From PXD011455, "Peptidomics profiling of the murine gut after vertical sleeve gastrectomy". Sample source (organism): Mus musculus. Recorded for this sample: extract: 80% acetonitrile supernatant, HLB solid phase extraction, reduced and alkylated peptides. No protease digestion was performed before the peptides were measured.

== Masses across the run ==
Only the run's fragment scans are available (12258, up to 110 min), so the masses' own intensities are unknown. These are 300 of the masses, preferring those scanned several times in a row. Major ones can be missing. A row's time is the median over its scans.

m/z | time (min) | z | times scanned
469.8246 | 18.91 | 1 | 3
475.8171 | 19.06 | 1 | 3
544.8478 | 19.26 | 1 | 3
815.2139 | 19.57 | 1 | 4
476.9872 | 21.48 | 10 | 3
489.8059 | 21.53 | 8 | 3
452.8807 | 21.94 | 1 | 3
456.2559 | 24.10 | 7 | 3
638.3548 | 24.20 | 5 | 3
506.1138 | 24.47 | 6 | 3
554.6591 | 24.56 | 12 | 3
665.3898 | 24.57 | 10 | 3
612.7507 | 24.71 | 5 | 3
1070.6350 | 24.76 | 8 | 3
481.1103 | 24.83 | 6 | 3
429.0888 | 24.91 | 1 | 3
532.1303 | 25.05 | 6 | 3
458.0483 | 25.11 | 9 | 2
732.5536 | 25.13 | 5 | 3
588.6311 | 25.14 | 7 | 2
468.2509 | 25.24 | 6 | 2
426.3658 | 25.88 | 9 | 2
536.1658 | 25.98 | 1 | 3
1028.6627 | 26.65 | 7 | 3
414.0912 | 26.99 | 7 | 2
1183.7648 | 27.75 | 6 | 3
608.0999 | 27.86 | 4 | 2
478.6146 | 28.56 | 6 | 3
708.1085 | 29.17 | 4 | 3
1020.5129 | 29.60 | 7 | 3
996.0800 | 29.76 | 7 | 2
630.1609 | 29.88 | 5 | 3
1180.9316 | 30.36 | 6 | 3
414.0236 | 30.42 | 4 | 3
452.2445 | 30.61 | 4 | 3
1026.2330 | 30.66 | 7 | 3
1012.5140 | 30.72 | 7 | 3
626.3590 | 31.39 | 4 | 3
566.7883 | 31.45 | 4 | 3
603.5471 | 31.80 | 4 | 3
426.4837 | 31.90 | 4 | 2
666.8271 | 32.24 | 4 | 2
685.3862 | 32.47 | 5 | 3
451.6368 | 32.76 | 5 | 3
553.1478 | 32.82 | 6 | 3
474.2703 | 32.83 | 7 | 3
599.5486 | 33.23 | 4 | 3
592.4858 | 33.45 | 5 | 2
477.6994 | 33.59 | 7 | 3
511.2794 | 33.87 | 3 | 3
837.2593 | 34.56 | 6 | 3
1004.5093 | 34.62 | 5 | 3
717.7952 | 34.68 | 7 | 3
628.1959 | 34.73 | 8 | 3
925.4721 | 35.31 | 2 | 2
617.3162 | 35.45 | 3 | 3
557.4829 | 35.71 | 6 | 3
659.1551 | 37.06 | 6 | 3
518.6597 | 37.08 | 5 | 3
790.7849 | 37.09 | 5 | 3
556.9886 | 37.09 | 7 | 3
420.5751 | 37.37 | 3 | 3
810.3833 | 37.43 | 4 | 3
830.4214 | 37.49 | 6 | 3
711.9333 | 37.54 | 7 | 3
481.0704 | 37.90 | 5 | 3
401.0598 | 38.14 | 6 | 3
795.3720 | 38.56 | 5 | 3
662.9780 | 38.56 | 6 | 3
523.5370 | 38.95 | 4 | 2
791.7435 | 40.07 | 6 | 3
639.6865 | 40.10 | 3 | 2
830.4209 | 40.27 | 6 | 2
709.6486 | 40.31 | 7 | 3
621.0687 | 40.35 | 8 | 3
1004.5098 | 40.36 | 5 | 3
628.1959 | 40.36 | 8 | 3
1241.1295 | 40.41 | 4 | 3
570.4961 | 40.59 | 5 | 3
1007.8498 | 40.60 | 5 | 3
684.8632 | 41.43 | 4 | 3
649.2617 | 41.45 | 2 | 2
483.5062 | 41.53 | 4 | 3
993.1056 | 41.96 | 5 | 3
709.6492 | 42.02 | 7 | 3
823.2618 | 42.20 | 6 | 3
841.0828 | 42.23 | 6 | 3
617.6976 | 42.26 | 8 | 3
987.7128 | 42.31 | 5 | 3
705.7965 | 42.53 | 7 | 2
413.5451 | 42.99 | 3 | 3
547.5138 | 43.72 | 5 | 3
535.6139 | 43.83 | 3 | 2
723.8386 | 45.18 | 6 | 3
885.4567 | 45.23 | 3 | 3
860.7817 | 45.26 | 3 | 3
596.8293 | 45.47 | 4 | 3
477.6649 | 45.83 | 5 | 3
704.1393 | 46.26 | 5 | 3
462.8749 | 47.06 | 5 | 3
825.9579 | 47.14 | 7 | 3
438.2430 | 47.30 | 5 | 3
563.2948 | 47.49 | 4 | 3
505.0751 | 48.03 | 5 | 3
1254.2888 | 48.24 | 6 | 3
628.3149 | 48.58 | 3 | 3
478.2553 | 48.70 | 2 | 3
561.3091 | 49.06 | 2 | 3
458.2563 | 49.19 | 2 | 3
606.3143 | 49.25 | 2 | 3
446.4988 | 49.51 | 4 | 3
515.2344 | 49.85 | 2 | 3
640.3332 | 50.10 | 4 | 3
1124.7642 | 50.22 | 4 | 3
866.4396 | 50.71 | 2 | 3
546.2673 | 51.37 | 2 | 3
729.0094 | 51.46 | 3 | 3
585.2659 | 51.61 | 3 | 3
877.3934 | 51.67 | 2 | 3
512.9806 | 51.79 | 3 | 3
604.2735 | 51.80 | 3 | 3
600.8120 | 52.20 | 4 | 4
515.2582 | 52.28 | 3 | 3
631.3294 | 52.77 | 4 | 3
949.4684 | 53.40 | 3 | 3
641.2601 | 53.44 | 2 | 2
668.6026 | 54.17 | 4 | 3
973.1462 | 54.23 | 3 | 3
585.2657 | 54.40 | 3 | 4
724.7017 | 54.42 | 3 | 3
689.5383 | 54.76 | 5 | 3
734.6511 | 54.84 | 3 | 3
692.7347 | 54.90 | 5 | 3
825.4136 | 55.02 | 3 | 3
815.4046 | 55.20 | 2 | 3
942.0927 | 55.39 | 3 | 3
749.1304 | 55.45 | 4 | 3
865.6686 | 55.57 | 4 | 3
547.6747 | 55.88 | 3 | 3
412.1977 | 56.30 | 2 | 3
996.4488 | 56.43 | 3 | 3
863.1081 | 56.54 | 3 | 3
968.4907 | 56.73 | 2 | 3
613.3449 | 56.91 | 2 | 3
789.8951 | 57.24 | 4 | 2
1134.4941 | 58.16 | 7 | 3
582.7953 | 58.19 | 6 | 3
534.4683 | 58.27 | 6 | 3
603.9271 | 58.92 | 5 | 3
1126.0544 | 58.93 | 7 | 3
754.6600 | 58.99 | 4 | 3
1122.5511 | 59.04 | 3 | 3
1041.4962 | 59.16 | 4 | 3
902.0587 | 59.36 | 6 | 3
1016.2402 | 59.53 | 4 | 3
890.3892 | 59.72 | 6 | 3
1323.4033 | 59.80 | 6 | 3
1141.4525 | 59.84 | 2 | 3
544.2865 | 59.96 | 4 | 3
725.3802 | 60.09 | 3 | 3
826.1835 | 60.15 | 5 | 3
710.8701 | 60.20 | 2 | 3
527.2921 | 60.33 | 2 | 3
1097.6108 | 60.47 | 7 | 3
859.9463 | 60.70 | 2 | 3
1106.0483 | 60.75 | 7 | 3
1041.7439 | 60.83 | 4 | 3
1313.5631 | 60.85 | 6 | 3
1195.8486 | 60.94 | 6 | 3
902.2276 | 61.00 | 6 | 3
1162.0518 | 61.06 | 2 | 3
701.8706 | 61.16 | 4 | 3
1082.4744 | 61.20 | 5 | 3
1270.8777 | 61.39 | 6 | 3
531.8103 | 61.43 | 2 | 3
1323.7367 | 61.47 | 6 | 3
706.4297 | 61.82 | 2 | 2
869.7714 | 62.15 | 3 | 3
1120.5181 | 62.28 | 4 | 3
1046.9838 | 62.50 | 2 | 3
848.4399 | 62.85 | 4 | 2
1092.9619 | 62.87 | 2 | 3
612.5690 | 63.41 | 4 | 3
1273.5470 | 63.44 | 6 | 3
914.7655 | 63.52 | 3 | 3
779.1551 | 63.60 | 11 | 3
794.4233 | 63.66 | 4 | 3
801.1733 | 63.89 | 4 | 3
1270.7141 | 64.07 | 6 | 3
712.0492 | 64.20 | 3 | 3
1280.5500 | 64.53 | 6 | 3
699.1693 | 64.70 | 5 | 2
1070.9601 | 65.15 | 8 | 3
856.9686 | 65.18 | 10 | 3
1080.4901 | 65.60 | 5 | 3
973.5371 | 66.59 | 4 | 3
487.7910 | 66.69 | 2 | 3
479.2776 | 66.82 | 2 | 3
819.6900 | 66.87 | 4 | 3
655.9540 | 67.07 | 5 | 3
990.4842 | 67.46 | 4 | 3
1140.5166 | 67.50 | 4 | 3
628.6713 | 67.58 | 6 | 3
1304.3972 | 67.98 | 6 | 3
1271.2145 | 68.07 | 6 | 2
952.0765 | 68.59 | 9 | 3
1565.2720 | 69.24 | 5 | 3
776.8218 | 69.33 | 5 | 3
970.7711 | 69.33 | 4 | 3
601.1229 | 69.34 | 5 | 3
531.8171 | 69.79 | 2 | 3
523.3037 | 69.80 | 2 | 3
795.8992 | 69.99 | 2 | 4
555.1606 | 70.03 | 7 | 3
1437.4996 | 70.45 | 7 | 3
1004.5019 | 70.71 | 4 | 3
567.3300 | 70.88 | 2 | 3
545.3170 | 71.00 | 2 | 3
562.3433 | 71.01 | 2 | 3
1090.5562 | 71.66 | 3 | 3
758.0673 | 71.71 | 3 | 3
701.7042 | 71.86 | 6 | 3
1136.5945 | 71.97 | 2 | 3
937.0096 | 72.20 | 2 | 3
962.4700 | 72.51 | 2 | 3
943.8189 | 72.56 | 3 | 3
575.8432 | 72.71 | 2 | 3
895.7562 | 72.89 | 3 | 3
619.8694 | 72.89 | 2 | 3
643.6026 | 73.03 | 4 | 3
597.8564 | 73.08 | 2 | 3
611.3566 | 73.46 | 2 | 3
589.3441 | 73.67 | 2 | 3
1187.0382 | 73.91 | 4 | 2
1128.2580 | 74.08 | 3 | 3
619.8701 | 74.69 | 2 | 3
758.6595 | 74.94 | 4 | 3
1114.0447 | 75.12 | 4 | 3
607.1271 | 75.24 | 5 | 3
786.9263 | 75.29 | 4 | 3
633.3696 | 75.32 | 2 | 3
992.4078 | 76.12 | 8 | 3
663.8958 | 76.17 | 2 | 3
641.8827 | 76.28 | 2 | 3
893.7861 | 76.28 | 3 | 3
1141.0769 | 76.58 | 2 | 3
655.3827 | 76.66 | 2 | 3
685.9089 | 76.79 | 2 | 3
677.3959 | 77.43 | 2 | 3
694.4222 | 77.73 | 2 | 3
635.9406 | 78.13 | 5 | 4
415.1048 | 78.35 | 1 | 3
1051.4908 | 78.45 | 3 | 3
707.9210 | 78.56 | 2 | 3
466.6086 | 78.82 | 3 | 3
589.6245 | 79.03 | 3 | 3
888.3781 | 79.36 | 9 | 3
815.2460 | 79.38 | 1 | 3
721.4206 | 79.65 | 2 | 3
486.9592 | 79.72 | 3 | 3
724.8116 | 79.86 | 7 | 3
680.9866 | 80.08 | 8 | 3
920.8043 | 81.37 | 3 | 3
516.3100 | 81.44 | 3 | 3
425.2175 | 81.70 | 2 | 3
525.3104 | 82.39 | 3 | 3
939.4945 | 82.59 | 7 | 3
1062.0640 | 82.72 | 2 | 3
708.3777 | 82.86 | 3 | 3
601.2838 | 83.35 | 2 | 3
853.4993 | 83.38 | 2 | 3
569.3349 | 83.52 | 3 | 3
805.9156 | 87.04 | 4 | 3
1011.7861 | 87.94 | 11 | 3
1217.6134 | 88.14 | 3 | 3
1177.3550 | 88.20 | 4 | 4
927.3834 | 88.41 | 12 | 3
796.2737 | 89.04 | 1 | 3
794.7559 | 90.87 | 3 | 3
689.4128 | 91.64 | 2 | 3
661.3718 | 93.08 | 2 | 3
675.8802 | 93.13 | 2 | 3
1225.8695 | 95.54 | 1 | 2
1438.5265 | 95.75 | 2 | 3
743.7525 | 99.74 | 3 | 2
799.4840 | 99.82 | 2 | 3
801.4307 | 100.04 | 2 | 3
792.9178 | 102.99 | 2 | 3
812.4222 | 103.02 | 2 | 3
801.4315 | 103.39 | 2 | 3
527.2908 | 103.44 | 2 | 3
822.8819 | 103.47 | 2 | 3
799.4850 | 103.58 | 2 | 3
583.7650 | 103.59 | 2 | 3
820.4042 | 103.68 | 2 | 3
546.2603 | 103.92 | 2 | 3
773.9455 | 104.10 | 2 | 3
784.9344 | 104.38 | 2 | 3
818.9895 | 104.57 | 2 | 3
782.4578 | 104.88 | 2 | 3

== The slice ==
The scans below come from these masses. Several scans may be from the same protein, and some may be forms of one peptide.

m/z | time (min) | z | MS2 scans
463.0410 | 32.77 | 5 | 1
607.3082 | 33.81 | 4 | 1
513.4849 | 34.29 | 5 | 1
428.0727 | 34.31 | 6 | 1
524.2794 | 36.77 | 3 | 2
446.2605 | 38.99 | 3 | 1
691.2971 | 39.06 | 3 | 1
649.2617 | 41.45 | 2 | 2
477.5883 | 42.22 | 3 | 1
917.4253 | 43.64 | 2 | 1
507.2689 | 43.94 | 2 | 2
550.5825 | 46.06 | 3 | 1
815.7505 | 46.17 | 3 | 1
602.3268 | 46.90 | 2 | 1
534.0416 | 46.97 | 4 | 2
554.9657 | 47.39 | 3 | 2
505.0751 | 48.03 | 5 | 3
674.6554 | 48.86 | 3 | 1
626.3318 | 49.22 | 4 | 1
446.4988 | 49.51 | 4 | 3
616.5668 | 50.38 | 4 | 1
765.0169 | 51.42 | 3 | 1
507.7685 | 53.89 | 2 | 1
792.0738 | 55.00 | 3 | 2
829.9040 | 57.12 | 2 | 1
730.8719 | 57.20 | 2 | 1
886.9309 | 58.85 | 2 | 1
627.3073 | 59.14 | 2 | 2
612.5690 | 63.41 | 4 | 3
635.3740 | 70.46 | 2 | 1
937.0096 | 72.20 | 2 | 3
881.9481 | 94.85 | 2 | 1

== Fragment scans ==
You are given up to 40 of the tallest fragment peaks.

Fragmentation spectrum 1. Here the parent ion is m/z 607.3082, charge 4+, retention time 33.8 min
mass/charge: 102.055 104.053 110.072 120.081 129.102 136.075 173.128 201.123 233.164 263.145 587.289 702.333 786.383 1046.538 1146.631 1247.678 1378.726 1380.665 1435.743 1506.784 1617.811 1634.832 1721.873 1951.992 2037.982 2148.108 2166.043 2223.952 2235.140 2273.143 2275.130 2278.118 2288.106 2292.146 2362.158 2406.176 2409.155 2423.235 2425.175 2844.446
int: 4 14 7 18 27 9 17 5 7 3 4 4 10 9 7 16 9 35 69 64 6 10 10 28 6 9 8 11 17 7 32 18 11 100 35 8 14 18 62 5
Matched peaks: y12 1380.665, y17 2037.982, y18 2166.043, b8 1046.538, b19-H2O 2275.130, a2 233.164, immonium H 110.072, immonium F 120.081, immonium Y 136.075
Proposed peptides:
1) FLKNHKYDPGQKYHFGKFGD (60%)
Protein: Gastricsin (Pgc, Q9D7R7), if the peptide is right

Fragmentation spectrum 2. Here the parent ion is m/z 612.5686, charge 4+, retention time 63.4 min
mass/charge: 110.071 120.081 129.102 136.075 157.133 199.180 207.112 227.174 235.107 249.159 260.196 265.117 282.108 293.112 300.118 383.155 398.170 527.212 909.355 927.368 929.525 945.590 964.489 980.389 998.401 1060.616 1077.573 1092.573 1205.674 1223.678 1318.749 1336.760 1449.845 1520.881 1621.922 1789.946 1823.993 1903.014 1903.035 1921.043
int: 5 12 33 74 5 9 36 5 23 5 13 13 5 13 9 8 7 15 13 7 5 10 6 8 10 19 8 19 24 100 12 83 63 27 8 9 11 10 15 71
Matched peaks: y2 260.196, y8 945.590, y9 1060.616, y10 1223.678, y11 1336.760, y12 1449.845, y13 1520.881, y14 1621.922, y16 1823.993, y17 1921.043, b2 235.107, b3 398.170, b4 527.212, b8 927.368, b9 998.401, y10-H2O 1205.674, y11-H2O 1318.749, y17-H2O 1903.035, b8-H2O 909.355, b9-H2O 980.389, a2 207.112, int(LL-CO) 199.180, int(LL) 227.174, int(YE-CO) 265.117, int(PSD-H2O) 282.108, int(YE) 293.112, int(PSD) 300.118, immonium Y 136.075
Proposed peptides:
1) YAYEPSDTALLYDNMKKALKL (99%)
Protein: Anterior gradient protein 2 homolog (Agr2, O88312)

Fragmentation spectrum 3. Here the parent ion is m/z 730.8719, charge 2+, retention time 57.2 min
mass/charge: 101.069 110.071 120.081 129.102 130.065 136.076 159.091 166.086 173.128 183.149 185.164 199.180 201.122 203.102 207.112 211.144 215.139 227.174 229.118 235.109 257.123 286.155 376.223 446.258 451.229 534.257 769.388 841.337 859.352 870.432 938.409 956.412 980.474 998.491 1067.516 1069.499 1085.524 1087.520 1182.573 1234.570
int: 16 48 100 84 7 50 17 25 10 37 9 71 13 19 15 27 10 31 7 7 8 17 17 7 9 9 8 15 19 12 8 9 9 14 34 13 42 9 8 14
Matched peaks: y1 166.086, y3 376.223, y10 1234.570, b2 227.174, b6 769.388, b7 870.432, b8 998.491, b9 1085.524, b10 1182.573, y9-H2O 1069.499, b8-H2O 980.474, b9-H2O 1067.516, b9-H2O++ 534.257, a2 199.180, int(PI-CO) 183.149, int(PI) 211.144, immonium Q 101.069, immonium H 110.071, immonium F 120.081
Proposed peptides:
1) IIFEEHTQSPIF (50%)
2) IIFEEHTQSPLF (50%)
Protein: Alpha-1-antitrypsin 1-2 (Serpina1b, P22599) (or a close relative)

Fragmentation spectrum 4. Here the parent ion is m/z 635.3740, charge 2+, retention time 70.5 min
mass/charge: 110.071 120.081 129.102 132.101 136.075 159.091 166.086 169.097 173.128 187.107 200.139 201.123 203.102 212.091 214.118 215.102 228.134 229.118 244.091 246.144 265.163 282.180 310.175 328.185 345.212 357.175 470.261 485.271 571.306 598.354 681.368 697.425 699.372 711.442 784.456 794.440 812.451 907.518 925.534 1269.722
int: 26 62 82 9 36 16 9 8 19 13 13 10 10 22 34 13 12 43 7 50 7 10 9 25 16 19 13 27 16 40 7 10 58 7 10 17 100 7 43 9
Matched peaks: y1 132.101, y2 246.144, y3 345.212, b2 215.102, b3 328.185, b5 571.306, b6 699.372, b7 812.451, b8 925.534, y2-H2O 228.134, y2-NH3 229.118, b3-H2O 310.175, b7-H2O 794.440, b8-H2O 907.518, a2 187.107, a7 784.456, int(VN) 214.118, int(DQ) 244.091, int(DQL) 357.175, int(DQLI) 470.261, int(LKDQ) 485.271
Proposed peptides:
1) [+42.0106]-ATLKDQLIVNL (99%)
Protein: L-lactate dehydrogenase A chain (Ldha, P06151)

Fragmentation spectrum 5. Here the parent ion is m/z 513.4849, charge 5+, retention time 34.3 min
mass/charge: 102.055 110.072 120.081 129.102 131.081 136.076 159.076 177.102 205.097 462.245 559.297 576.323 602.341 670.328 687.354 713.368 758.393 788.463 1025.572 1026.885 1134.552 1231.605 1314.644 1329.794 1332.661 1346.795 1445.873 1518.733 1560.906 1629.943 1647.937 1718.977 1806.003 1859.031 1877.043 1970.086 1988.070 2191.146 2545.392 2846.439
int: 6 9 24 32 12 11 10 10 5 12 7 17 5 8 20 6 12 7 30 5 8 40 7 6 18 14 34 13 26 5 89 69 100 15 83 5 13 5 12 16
Matched peaks: y13 1445.873, y14 1560.906, y15 1647.937, y16 1718.977, y17 1806.003, y18 1877.043, b2 159.076, b4 462.245, b5 559.297, b6 687.354, b7 758.393, y12-NH3 1329.794, y18-H2O 1859.031, y19-NH3 1988.070, b6-NH3 670.328, a2 131.081, immonium H 110.072, immonium F 120.081
Proposed peptides:
1) SARFPQASASDVVVVHGRRTPIGR (90%)
Protein: 3-ketoacyl-CoA thiolase A, peroxisomal (Acaa1a, Q921H8)

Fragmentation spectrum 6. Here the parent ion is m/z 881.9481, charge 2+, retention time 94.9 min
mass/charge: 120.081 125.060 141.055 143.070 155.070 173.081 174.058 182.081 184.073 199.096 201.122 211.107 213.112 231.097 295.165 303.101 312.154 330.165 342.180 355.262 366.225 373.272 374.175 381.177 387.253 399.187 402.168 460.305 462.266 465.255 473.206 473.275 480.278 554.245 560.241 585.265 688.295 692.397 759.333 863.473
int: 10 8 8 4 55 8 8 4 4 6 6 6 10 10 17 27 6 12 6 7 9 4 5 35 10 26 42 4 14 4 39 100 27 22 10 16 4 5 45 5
Matched peaks: y1 182.081, y2 295.165, b1 174.058, b2 303.101, b3 402.168, b4 473.206, b5 560.241, b6 688.295, b7 759.333, a3 374.175, int(VTE-H2O) 312.154, int(VTE) 330.165
Proposed peptides:
1) [+42.0106]-MEVASQALGPLVTELY (99%)
Protein: Uridine 5'-monophosphate synthase (Umps, P13439)

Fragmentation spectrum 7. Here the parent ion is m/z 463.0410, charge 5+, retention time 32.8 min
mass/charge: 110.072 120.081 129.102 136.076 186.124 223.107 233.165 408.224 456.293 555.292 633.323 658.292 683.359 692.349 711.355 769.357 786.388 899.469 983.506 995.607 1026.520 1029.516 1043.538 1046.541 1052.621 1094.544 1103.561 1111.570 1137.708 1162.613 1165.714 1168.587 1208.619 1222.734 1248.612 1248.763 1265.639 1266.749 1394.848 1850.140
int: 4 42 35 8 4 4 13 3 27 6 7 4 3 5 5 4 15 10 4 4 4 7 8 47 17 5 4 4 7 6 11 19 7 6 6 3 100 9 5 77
Matched peaks: y2 223.107, y4 408.224, y5 555.292, y6 692.349, y8 983.506, y9 1111.570, y10 1168.587, y11 1265.639, y11++ 633.323, b8 1046.541, y9-NH3 1094.544, y11-NH3 1248.612, b3-H2O++ 186.124, b8-NH3 1029.516, a2 233.165, int(PGQKYH) 711.355, immonium H 110.072, immonium F 120.081, immonium Y 136.076
Proposed peptides:
1) FLKNHKYDPGQKYHFGKFG (90%)
Protein: Gastricsin (Pgc, Q9D7R7)

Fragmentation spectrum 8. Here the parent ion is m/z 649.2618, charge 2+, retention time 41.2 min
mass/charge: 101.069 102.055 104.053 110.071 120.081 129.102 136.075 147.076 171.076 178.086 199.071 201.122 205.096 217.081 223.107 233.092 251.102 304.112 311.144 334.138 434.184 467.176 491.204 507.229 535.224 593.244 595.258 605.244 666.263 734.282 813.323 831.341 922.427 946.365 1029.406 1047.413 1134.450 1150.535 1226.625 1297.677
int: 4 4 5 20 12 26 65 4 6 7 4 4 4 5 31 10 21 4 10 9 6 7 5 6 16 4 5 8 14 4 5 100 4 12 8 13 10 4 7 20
Matched peaks: y3 434.184, y4 491.204, y5 605.244, y6 734.282, y7 831.341, y8 946.365, y9 1047.413, y10 1134.450, b2 251.102, b4 467.176, y7-H2O 813.323, y9-H2O 1029.406, b2-H2O 233.092, b3-H2O 334.138, a2 223.107, int(TD-H2O) 199.071, int(TD) 217.081, int(STD) 304.112, int(PENGH) 535.224, int(PENGHM) 666.263, immonium E 102.055, immonium M 104.053, immonium H 110.071, immonium F 120.081, immonium Y 136.075
Proposed peptides:
1) YSTDPENGHMF (99%)
Protein: Glutathione S-transferase 3, mitochondrial (Mgst3, Q9CPU4)

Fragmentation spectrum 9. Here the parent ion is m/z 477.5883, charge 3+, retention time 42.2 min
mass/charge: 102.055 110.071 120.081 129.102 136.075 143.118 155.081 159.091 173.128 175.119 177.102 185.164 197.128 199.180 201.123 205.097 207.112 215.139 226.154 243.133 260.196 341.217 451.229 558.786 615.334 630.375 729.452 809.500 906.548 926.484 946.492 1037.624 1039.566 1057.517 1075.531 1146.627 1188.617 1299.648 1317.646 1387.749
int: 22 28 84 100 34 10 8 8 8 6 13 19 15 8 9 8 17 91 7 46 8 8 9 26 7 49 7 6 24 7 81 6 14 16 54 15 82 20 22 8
Matched peaks: y5 630.375, y8 946.492, y9 1075.531, y10 1188.617, y11 1317.646, b2 243.133, y9-H2O 1057.517, y11-H2O 1299.648, a2 215.139, int(VP) 197.128, immonium E 102.055
Proposed peptides:
1) LELEGC[+57.0215]VPRKVM (99%)
Protein: Protein FAM3D (Fam3d, P97805)

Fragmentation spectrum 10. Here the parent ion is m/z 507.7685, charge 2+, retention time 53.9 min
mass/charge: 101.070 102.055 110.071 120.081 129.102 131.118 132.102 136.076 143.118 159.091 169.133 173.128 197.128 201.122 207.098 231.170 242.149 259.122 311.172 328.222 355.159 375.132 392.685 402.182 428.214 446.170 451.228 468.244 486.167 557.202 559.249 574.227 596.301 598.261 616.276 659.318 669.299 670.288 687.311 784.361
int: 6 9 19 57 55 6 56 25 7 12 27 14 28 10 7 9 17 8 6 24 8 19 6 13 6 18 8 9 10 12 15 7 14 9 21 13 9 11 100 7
Matched peaks: y1 132.102, y2 231.170, y3 328.222, b2 242.149, b3 402.182, b5 616.276, b6 687.311, b7 784.361, b5-H2O 598.261, b6-H2O 669.299, b6-NH3 670.288, a6 659.318, int(C[+57.0215]VD) 375.132, int(C[+57.0215]VDA) 446.170, immonium Q 101.070
Proposed peptides:
1) LQC[+57.0215]VDAPVL (98%)
Protein: Anionic trypsin-2 (Prss2, P07146)

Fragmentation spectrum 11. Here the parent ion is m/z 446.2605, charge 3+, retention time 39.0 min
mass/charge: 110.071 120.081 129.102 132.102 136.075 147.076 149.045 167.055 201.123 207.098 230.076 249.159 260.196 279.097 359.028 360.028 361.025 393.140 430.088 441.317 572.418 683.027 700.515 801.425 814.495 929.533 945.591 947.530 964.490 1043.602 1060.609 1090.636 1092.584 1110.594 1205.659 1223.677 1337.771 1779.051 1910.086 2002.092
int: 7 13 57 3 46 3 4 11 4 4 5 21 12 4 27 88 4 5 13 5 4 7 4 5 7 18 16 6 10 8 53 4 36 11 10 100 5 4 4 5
Against scan 2, the neutral mass is about 1110.49 Da lighter. Shared peaks include that scan's y2, y8, y9 and y10.
Matched peaks: y1 132.102, y2 260.196, y5 572.418, y8 945.591, y9 1060.609, y10 1223.677, b8 964.490, b10 1205.659, a2 249.159, int(DN) 230.076, int(YD) 279.097, int(YDN) 393.140, int(KKAL) 441.317, immonium Y 136.075
Proposed peptides:
1) LYDNMKKALKL (99%)
Protein: Anterior gradient protein 2 homolog (Agr2, O88312)

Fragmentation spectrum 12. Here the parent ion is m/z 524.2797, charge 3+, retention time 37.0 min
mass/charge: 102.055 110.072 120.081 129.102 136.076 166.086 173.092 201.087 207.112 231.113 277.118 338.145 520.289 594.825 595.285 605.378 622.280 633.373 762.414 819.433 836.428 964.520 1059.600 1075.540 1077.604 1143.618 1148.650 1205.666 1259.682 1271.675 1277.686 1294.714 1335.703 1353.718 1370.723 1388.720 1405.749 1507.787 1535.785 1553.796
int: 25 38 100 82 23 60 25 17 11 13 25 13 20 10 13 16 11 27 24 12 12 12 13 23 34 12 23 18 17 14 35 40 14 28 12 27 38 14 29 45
Matched peaks: y1 166.086, b2 201.087, b3 338.145, b5 595.285, b7 836.428, b8 964.520, b9 1077.604, b10 1148.650, b11 1277.686, b12 1405.749, y2-NH3 277.118, y11-NH3 1353.718, b9-H2O 1059.600, b11-H2O 1259.682, b12-NH3 1388.720, a2 173.092, immonium E 102.055, immonium H 110.072, immonium F 120.081
Proposed peptides:
1) AEHKEIQKLAEQF (99%)
Protein: Anterior gradient protein 2 homolog (Agr2, O88312)

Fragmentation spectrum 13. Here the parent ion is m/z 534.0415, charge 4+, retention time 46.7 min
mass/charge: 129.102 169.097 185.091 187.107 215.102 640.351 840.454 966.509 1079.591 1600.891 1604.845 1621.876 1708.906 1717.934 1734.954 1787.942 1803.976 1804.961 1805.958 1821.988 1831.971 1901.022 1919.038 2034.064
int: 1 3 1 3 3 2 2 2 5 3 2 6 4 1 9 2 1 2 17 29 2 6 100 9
Matched peaks: y8 966.509, y9 1079.591, y14 1621.876, y15 1734.954, y16 1821.988, y17 1919.038, y17+++ 640.351, y18 2034.064, b2 215.102, y14-NH3 1604.845, y15-NH3 1717.934, y16-H2O 1803.976, y16-NH3 1804.961, y17-H2O 1901.022, a2 187.107, int(PS) 185.091
Proposed peptides:
1) VDPSLTVRADITGRYSNRL (90%)
Protein: Anterior gradient protein 2 homolog (Agr2, O88312) (or a close relative)

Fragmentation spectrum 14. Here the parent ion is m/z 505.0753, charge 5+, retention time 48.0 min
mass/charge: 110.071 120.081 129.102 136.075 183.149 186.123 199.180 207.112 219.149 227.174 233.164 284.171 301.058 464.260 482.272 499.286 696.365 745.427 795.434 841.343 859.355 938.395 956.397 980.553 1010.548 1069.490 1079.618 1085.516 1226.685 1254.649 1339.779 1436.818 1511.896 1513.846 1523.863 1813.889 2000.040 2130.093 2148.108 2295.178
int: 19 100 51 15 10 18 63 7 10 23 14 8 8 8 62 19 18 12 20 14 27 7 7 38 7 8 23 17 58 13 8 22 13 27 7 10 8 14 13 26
Matched peaks: y2 284.171, y4 482.272, y6 696.365, y7 795.434, y9 980.553, y10 1079.618, y11 1226.685, y12 1339.779, y13 1436.818, y14 1523.863, y19 2148.108, y20 2295.178, b2 227.174, b9 1085.516, y1-H2O 129.102, y4-H2O 464.260, y19-H2O 2130.093, a2 199.180, int(GK) 186.123, immonium H 110.071, immonium F 120.081
Proposed peptides:
1) IIFEEHTQSPIFVGKVVDPTHK (99%)
Protein: Alpha-1-antitrypsin 1-2 (Serpina1b, P22599) (or a close relative)

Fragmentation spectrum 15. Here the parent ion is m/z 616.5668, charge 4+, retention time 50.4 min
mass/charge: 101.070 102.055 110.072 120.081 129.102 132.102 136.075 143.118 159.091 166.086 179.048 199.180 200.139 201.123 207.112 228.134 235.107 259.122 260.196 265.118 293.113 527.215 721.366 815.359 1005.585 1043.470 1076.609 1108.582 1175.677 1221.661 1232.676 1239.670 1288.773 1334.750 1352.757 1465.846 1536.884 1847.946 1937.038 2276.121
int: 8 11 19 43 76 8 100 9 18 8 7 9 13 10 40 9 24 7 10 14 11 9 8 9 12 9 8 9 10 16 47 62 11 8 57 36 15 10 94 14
Against scan 2, this peptide measures about 15.99 Da heavier. Shared peaks include scan 2's b2, b4 and y2. Shifted by that mass: scan 2's y9 to 1076.609, y10 to 1239.670, y11 to 1352.757, y12 to 1465.846, y13 to 1536.884.
Matched peaks: y1 132.102, y2 260.196, y9 1076.609, y10 1239.670, y11 1352.757, y12 1465.846, y13 1536.884, y17 1937.038, b2 235.107, b4 527.215, y10-CH4SO 1175.677, y10-H2O 1221.661, y11-H2O 1334.750, a2 207.112, int(KA) 200.139, int(YE-CO) 265.118, int(YE) 293.113, immonium E 102.055, immonium Y 136.075
Proposed peptides:
1) YAYEPSDTALLYDNM[+15.9949]KKALKL (90%)
Protein: Anterior gradient protein 2 homolog (Agr2, O88312)

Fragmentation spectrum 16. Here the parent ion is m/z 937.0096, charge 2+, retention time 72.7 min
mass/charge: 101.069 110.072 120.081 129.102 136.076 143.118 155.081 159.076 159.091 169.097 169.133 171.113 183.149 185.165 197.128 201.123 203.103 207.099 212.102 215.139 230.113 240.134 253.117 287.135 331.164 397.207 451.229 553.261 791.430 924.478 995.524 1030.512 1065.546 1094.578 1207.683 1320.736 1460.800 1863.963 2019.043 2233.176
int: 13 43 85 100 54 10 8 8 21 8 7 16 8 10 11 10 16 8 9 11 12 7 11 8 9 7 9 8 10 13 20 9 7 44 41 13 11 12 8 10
Matched peaks: y2 253.117, y6 553.261, b2 171.113, b7 791.430, b9 995.524, b10 1094.578, b11 1207.683, b12 1320.736, b14-H2O 1460.800, a2 143.118, int(TG) 159.076, int(LT-H2O) 197.128, int(LS) 201.123, int(TGA-H2O) 212.102, int(LT) 215.139, int(TGA) 230.113, int(GAAS) 287.135, immonium F 120.081, immonium Y 136.076
Proposed peptides:
1) AVLSKEYGFVLLTGAASF (90%)
Protein: Glutathione S-transferase 3, mitochondrial (Mgst3, Q9CPU4)

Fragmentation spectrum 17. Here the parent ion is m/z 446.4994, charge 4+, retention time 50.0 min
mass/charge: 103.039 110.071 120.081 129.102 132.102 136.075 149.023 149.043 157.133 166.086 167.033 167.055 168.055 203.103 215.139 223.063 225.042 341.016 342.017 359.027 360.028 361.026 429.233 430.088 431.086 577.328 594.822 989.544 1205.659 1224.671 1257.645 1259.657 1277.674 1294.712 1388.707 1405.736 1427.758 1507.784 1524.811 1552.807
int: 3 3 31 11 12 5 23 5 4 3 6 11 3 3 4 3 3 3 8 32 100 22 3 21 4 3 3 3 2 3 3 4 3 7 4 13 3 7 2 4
Matched peaks: y1 132.102, b11 1277.674, b12 1405.736, b13 1552.807, b11-H2O 1259.657, b12-NH3 1388.707, a13 1524.811, immonium H 110.071, immonium F 120.081
Proposed peptides:
1) AEHKEIQKLAEQFVL (90%)
Protein: Anterior gradient protein 2 homolog (Agr2, O88312)

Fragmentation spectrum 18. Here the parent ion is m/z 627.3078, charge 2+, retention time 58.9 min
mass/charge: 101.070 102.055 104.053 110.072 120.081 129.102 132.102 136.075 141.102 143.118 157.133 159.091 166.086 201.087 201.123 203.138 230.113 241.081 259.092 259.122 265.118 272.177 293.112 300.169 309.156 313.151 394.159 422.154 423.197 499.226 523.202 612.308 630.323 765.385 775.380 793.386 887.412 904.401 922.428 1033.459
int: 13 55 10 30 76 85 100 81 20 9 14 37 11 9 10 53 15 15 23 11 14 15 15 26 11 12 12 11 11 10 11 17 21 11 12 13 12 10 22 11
Matched peaks: y1 132.102, y2 203.138, b2 300.169, b5 630.323, b6 793.386, b7 922.428, b5-H2O 612.308, b6-H2O 775.380, b8-H2O 1033.459, a2 272.177, a6 765.385, int(EA) 201.087, int(TQ) 230.113, int(EE-H2O) 241.081, int(EE) 259.092, int(TY) 265.118, int(YE) 293.112, int(TYE) 394.159, int(YEE) 422.154, int(TYEE) 523.202, immonium Q 101.070, immonium E 102.055, immonium Y 136.075, immonium W 159.091
Proposed peptides:
1) IWTQTYEEAL (98%)
Protein: Anterior gradient protein 2 homolog (Agr2, O88312)

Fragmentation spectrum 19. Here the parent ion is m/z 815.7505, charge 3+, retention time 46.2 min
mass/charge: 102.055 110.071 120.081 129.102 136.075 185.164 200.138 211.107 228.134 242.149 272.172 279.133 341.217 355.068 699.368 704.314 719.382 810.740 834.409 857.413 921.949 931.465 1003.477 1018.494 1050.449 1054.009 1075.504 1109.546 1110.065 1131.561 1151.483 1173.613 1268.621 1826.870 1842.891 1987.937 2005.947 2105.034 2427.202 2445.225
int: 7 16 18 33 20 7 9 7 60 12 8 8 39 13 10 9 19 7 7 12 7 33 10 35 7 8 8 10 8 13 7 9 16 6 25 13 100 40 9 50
Matched peaks: y2 272.172, y6 719.382, y7 834.409, y8 931.465, y9 1018.494, y10 1131.561, y11 1268.621, y16 1842.891, y16++ 921.949, y17 2005.947, y17++ 1003.477, y18 2105.034, y19++ 1109.546, b2 228.134, b3 341.217, y17-H2O 1987.937, b2-NH3 211.107, a2 200.138, prec 2445.225, immonium E 102.055, immonium H 110.071, immonium Y 136.075
Proposed peptides:
1) LNLVYETTDKHLSPDGQYVPR (99%)
Protein: Anterior gradient protein 2 homolog (Agr2, O88312)

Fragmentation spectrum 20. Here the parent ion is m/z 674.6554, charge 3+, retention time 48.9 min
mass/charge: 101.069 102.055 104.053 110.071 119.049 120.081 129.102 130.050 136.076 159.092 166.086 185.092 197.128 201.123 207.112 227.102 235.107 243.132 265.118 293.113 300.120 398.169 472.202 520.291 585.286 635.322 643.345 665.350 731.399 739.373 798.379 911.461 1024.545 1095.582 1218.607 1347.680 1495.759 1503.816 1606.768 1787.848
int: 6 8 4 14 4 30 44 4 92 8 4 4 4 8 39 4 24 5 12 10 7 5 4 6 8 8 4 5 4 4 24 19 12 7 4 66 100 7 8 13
Against scan 2, this peptide measures about 425.30 Da lighter. Shared peaks include that scan's b2 and b3. Shifted by that mass: scan 2's y8 to 520.291 (y4 here), y9 to 635.322 (y5 here), y10 to 798.379 (y6 here), y11 to 911.461 (y7 here), y12 to 1024.545 (y8 here).
Matched peaks: y4 520.291, y5 635.322, y6 798.379, y7 911.461, y8 1024.545, y9 1095.582, y13 1495.759, y15 1787.848, b2 235.107, b3 398.169, y1-H2O 129.102, y13-H2O++ 739.373, y14-H2O 1606.768, a2 207.112, int(PS) 185.092, int(EP) 227.102, int(YE-CO) 265.118, int(YE) 293.113, int(PSD) 300.120, int(PSDTA) 472.202, int(PSDTAL) 585.286, immonium E 102.055, immonium M 104.053, immonium Y 136.076
Proposed peptides:
1) YAYEPSDTALLYDNMKK (99%)
Protein: Anterior gradient protein 2 homolog (Agr2, O88312)

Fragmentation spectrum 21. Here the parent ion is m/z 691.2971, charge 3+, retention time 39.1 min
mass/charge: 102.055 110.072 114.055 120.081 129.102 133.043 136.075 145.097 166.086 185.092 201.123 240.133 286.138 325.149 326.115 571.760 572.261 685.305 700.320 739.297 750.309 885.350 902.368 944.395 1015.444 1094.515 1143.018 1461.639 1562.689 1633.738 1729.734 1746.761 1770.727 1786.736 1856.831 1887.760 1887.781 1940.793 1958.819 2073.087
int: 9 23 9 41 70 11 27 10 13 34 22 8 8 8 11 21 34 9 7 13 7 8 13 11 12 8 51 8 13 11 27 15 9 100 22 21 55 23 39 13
Matched peaks: y1 166.086, y2 326.115, y12++ 750.309, y15 1786.736, y16 1887.781, y16++ 944.395, y17 1958.819, b1 114.055, b2 185.092, b3 286.138, b16 1746.761, y17-H2O 1940.793, b4-H2O 325.149, immonium E 102.055, immonium H 110.072, immonium F 120.081, immonium C(cam) 133.043
Proposed peptides:
1) [+42.0106]-AATGTEAKDLENHHNDC[+57.0215]F (90%)
Protein: Uridine phosphorylase 1 (Upp1, P52624)

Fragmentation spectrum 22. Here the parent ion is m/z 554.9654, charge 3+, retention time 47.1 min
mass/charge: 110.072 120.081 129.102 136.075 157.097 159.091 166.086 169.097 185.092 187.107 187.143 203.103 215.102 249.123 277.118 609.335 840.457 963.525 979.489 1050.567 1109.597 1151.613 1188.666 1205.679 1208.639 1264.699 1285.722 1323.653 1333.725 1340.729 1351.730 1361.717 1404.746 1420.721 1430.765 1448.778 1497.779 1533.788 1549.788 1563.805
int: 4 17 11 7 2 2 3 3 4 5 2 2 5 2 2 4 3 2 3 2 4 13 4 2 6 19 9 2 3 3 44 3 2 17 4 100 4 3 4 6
Relative to scan 13, the neutral mass is about 470.26 Da lighter. Shared peaks include scan 13's b2. Moved by the same mass: scan 13's y9 to 609.335 (y5 here), y14 to 1151.613 (y10 here), y15 to 1264.699 (y11 here), y16 to 1351.730 (y12 here), y17 to 1448.778 (y13 here).
Matched peaks: y5 609.335, y9 1050.567, y10 1151.613, y11 1264.699, y12 1351.730, y13 1448.778, y14 1563.805, b2 215.102, y12-H2O 1333.725, y13-H2O 1430.765, a2 187.107, int(PS-CO) 157.097, int(PS) 185.092, immonium Y 136.075
Proposed peptides:
1) VDPSLTVRADITGRY (99%)
Protein: Anterior gradient protein 2 homolog (Agr2, O88312) (or a close relative)

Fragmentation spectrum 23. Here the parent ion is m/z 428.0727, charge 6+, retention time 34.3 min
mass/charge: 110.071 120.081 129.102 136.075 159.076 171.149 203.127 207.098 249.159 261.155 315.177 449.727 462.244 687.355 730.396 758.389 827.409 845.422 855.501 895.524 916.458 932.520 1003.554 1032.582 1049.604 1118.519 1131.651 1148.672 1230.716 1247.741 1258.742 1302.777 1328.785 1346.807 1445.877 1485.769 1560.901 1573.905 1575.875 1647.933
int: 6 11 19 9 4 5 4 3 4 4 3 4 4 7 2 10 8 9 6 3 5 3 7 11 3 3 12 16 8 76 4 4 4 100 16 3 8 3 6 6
Same neutral mass as scan 5, at another charge and at about the same time. Shared peaks include scan 5's b2, b4, b6, b7, y13, y14 and y15.
Matched peaks: y9 1049.604, y10 1148.672, y11 1247.741, y12 1346.807, y13 1445.877, y14 1560.901, y15 1647.933, b2 159.076, b3 315.177, b4 462.244, b6 687.355, b7 758.389, b8 845.422, b9 916.458, b11 1118.519, y8-NH3 895.524, y9-NH3 1032.582, y10-NH3 1131.651, y11-NH3 1230.716, b8-H2O 827.409, b9-H2O++ 449.727, a7 730.396, immonium H 110.071, immonium F 120.081
Proposed peptides:
1) SARFPQASASDVVVVHGRRTPIGR (99%)
Protein: 3-ketoacyl-CoA thiolase A, peroxisomal (Acaa1a, Q921H8)

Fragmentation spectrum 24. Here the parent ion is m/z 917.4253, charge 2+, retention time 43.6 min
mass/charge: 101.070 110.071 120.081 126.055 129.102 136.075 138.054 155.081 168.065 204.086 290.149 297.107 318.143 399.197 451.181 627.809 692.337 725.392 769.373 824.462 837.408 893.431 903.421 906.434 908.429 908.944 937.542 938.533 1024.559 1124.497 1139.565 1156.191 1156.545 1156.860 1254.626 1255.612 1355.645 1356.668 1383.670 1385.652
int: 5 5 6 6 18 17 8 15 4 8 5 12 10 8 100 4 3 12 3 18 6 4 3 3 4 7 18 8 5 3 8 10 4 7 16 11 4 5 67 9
Matched peaks: y2 297.107, y4 451.181, b7 725.392, b8 824.462, b9 937.542, b12 1254.626, b12++ 627.809, b13 1383.670, b13++ 692.337, b15++ 769.373, prec-H2O++ 908.429, int(PG) 155.081, int(PGY) 318.143, immonium Y 136.075
Proposed peptides:
1) PTRSPSVVISDDEPGYD (90%)
Protein: Hypoxanthine-guanine phosphoribosyltransferase (Hprt1, P00493)

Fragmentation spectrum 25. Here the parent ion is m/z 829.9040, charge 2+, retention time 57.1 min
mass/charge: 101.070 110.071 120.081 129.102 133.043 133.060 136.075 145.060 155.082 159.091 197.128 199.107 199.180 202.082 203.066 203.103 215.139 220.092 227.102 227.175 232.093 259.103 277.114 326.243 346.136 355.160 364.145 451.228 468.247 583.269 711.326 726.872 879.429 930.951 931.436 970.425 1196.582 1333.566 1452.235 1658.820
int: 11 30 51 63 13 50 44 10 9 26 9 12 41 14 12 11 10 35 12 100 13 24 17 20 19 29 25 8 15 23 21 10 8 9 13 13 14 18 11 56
Matched peaks: y1 133.060, y2 220.092, y3 277.114, y4 364.145, y12 1333.566, b2 227.175, b3 326.243, y2-H2O 202.082, y2-NH3 203.066, y3-H2O 259.103, y4-H2O 346.136, a2 199.180, int(SG) 145.060, int(VP) 197.128, int(PE-CO) 199.107, int(PE) 227.102, int(SGS) 232.093, int(PEQ) 355.160, int(PEQL) 468.247, int(PEQLD) 583.269, int(PEQLDQ) 711.326, immonium Q 101.070, immonium C(cam) 133.043
Proposed peptides:
1) IIVPEQLDQC[+57.0215]VSGSN (99%)
Protein: Odorant binding protein 2B (Obp2b, A2BHR0)

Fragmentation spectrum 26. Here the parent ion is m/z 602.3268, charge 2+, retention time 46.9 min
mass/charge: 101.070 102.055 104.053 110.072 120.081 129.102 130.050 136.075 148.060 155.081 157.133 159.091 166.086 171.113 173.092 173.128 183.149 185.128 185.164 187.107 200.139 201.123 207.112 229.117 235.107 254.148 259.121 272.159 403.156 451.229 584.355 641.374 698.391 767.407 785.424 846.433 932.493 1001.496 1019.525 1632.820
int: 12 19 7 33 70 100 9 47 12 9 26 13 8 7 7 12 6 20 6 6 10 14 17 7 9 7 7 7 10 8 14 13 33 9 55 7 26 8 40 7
Matched peaks: y6 584.355, y7 641.374, y8 698.391, y9 785.424, y10 932.493, y11 1019.525, b2 185.128, b3 272.159, y9-H2O 767.407, b3-H2O 254.148, a2 157.133, int(GP) 155.081, int(LS-CO) 173.128, int(LS) 201.123, int(SF-CO) 207.112, int(SF) 235.107, immonium F 120.081
Proposed peptides:
1) ALSFSGGPGALRA (99%)
Protein: Keratin, type II cytoskeletal 7 (Krt7, Q9DCV7) (or a close relative)

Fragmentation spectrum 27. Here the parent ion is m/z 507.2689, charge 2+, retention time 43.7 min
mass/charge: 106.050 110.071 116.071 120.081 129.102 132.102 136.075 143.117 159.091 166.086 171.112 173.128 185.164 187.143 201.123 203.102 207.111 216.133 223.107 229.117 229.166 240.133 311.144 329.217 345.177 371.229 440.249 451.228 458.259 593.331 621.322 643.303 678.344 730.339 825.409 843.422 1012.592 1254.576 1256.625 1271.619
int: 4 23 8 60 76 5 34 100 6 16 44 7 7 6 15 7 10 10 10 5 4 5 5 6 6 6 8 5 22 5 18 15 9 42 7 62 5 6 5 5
Matched peaks: y1 166.086, y2 223.107, y5 643.303, y6 730.339, y7 843.422, b2 171.112, b4 371.229, y7-H2O 825.409, a2 143.117, int(LS-CO) 173.128, int(LS) 201.123, int(SK) 216.133, int(LSK) 329.217, int(SKE) 345.177, int(LSKE) 458.259, immonium F 120.081, immonium Y 136.075
Proposed peptides:
1) AVLSKEYGF (95%)
Protein: Glutathione S-transferase 3, mitochondrial (Mgst3, Q9CPU4)

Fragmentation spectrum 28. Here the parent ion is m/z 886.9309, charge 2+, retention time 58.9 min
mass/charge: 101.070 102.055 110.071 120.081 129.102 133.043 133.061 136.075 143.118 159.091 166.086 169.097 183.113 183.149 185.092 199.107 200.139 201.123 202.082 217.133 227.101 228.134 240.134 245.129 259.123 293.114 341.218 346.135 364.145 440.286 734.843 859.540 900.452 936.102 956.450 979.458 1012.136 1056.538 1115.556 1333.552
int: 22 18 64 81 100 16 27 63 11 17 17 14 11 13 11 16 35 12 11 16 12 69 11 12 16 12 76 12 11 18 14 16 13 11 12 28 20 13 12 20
Compared with scan 25, this peptide measures about 114.05 Da heavier. The peaks in common include scan 25's y1 and y4. Shifted by that mass: scan 25's b3 to 440.286 (b4 here).
Matched peaks: y1 133.061, y4 364.145, b2 228.134, b3 341.218, b4 440.286, y2-H2O 202.082, y4-H2O 346.135, a2 200.139, immonium Q 101.070, immonium E 102.055, immonium C(cam) 133.043
Proposed peptides:
1) NIIVPEQLDQC[+57.0215]VSGSN (90%)
Protein: Odorant binding protein 2B (Obp2b, A2BHR0)

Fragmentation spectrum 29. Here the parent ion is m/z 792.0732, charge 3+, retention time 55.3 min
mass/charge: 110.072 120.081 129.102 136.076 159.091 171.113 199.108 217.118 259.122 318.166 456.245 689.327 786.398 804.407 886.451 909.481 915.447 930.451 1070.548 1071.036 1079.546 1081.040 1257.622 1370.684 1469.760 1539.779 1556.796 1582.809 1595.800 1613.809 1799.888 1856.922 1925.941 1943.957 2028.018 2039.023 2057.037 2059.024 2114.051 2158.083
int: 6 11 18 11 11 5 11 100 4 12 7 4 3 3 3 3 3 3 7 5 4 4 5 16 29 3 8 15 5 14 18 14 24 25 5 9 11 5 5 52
Matched peaks: y2 217.118, y3 318.166, b2 199.108, b4 456.245, b11 1257.622, b13 1469.760, b14 1556.796, b15 1613.809, b16 1799.888, b17 1856.922, b18 1943.957, b19 2057.037, b20 2158.083, b20++ 1079.546, b14-NH3 1539.779, b15-H2O 1595.800, b18-H2O 1925.941, b19-H2O 2039.023, b20-H2O++ 1070.548, b20-NH3++ 1071.036, a2 171.113, prec-NH3+++ 786.398, immonium W 159.091
Proposed peptides:
1) PTKEPKLDSTC[+57.0215]LVSGWGSITPT (95%)
Protein: Kallikrein 1-related peptidase b16 (Klk1b16, P04071)

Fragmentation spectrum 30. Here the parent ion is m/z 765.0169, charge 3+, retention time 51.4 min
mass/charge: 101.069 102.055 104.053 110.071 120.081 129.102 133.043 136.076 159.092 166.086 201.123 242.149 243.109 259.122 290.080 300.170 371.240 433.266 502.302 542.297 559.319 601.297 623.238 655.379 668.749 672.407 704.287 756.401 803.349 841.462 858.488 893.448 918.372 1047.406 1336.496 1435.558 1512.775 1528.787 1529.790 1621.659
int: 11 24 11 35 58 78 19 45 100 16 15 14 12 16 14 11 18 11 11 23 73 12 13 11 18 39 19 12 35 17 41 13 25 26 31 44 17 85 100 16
Matched peaks: y4 502.302, y5 559.319, y6 672.407, y7 858.488, b6 704.287, b7 803.349, b8 918.372, b9 1047.406, b11 1336.496, b11++ 668.749, b12 1435.558, b13 1621.659, y2-H2O 242.149, y5-NH3 542.297, y6-NH3 655.379, y7-NH3 841.462, int(NQ) 243.109, int(EC[+57.0215]) 290.080, int(WL) 300.170, immonium E 102.055, immonium H 110.071, immonium C(cam) 133.043, immonium Y 136.076, immonium W 159.092
Proposed peptides:
1) TAAHC[+57.0215]YVDEC[+57.0215]EVWLGKNQL (99%)
Protein: Kallikrein 1-related peptidase b16 (Klk1b16, P04071)

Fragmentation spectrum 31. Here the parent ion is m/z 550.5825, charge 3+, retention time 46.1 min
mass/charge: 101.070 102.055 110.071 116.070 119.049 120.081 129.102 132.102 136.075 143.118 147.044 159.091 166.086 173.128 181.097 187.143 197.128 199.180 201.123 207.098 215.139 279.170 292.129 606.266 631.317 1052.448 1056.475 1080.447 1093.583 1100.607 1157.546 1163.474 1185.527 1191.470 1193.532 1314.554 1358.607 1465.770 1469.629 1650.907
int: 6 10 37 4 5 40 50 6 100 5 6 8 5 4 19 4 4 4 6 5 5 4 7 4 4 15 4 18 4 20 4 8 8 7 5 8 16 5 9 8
Matched peaks: y1 166.086, y2 279.170, y12 1358.607, b2 292.129, y13-NH3 1469.629, immonium Q 101.070, immonium H 110.071, immonium F 120.081, immonium Y 136.075
Proposed peptides:
1) YQGDAFHQADTHIF (45%)
Protein: Glucose-6-phosphate 1-dehydrogenase X (G6pdx, Q00612), if the peptide is right

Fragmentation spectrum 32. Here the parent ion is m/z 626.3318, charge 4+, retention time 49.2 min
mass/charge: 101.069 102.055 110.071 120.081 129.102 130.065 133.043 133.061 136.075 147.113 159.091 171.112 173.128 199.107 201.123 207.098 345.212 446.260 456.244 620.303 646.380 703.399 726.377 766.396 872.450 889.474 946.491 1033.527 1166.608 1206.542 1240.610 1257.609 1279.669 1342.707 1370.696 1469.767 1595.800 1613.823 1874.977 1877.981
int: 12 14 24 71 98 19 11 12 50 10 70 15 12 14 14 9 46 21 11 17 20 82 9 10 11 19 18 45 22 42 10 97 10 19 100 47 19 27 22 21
Against scan 29, this peptide measures about 128.10 Da heavier. Shared peaks include scan 29's b2, b4, b11, b13 and b15. Moved by the same mass: that scan's y2 to 345.212 (y3 here), y3 to 446.260 (y4 here).
Matched peaks: y1 147.113, y3 345.212, y4 446.260, y6 646.380, y7 703.399, y8 889.474, y9 946.491, y10 1033.527, b2 199.107, b4 456.244, b11 1257.609, b12 1370.696, b13 1469.767, b15 1613.823, y1-H2O 129.102, y8-NH3 872.450, b11-H2O++ 620.303, b13-H2O++ 726.377, b15-H2O 1595.800, a2 171.112, a12 1342.707, int(SI-CO) 173.128, int(SI) 201.123, immonium E 102.055, immonium C(cam) 133.043, immonium W 159.091
Proposed peptides:
1) PTKEPKLDSTC[+57.0215]LVSGWGSITPTK (90%)
Protein: Kallikrein 1-related peptidase b16 (Klk1b16, P04071)

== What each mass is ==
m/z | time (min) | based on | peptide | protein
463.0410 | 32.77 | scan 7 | FLKNHKYDPGQKYHFGKFG | Pgc
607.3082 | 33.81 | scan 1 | FLKNHKYDPGQKYHFGKFGD (uncertain) | Pgc, if the peptide is right
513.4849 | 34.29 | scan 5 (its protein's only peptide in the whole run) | SARFPQASASDVVVVHGRRTPIGR | Acaa1a (rests on one peptide)
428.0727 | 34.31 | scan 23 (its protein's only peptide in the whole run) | SARFPQASASDVVVVHGRRTPIGR | Acaa1a (rests on one peptide)
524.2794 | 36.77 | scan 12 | AEHKEIQKLAEQF | Agr2
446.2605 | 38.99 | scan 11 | LYDNMKKALKL | Agr2
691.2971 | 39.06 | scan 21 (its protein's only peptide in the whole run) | [+42.0106]-AATGTEAKDLENHHNDC[+57.0215]F | Upp1 (rests on one peptide)
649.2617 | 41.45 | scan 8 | YSTDPENGHMF | Mgst3
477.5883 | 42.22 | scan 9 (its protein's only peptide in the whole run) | LELEGC[+57.0215]VPRKVM | Fam3d (rests on one peptide)
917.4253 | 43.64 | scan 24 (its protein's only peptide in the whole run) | PTRSPSVVISDDEPGYD | Hprt1 (rests on one peptide)
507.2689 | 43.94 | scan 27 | AVLSKEYGF | Mgst3
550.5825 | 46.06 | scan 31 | YQGDAFHQADTHIF (only a guess) | G6pdx, if the peptide is right
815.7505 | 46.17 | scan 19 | LNLVYETTDKHLSPDGQYVPR | Agr2
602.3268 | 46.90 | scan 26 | ALSFSGGPGALRA | Krt7 (or a close relative)
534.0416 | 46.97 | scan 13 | VDPSLTVRADITGRYSNRL | Agr2 (or a close relative)
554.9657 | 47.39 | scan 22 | VDPSLTVRADITGRY | Agr2 (or a close relative)
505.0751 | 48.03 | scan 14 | IIFEEHTQSPIFVGKVVDPTHK | Serpina1b (or a close relative)
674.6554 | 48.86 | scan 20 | YAYEPSDTALLYDNMKK | Agr2
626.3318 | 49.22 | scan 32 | PTKEPKLDSTC[+57.0215]LVSGWGSITPTK | Klk1b16
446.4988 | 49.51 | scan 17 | AEHKEIQKLAEQFVL | Agr2
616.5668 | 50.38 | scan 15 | YAYEPSDTALLYDNM[+15.9949]KKALKL | Agr2
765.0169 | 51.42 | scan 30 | TAAHC[+57.0215]YVDEC[+57.0215]EVWLGKNQL | Klk1b16
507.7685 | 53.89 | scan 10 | LQC[+57.0215]VDAPVL | Prss2
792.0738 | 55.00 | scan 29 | PTKEPKLDSTC[+57.0215]LVSGWGSITPT | Klk1b16
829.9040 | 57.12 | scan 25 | IIVPEQLDQC[+57.0215]VSGSN | Obp2b
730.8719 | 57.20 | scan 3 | IIFEEHTQSPIF (I or L uncertain) | Serpina1b (or a close relative)
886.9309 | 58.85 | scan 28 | NIIVPEQLDQC[+57.0215]VSGSN | Obp2b
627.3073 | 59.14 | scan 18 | IWTQTYEEAL | Agr2
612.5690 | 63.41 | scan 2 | YAYEPSDTALLYDNMKKALKL | Agr2
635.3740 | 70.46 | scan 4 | [+42.0106]-ATLKDQLIVNL | Ldha
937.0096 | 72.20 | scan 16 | AVLSKEYGFVLLTGAASF | Mgst3
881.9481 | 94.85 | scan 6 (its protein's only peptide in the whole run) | [+42.0106]-MEVASQALGPLVTELY | Umps (rests on one peptide)

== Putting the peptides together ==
- Scans 2, 11, 12, 13, 15, 17, 18, 19, 20 and 22: 9 peptides of Anterior gradient protein 2 homolog (Agr2, O88312). These scans cover residues 53-62, 92-127 and 131-170 of its 175 residues. 2 of the peptides could also come from a close relative.
- Scans 3 and 14: 2 peptides of Alpha-1-antitrypsin 1-2 (Serpina1b, P22599). These scans cover residues 392-413 of its 413 residues. Each could also come from a close relative.
- Scans 8, 16 and 27: 3 peptides of Glutathione S-transferase 3, mitochondrial (Mgst3, Q9CPU4). These scans cover residues 2-19 and 44-54 of its 153 residues.
- Scans 25 and 28: 2 peptides of Odorant binding protein 2B (Obp2b, A2BHR0). These scans cover residues 161-176 of its 176 residues.
- Scans 29, 30 and 32: 3 peptides of Kallikrein 1-related peptidase b16 (Klk1b16, P04071). These scans cover residues 62-80 and 142-164 of its 261 residues.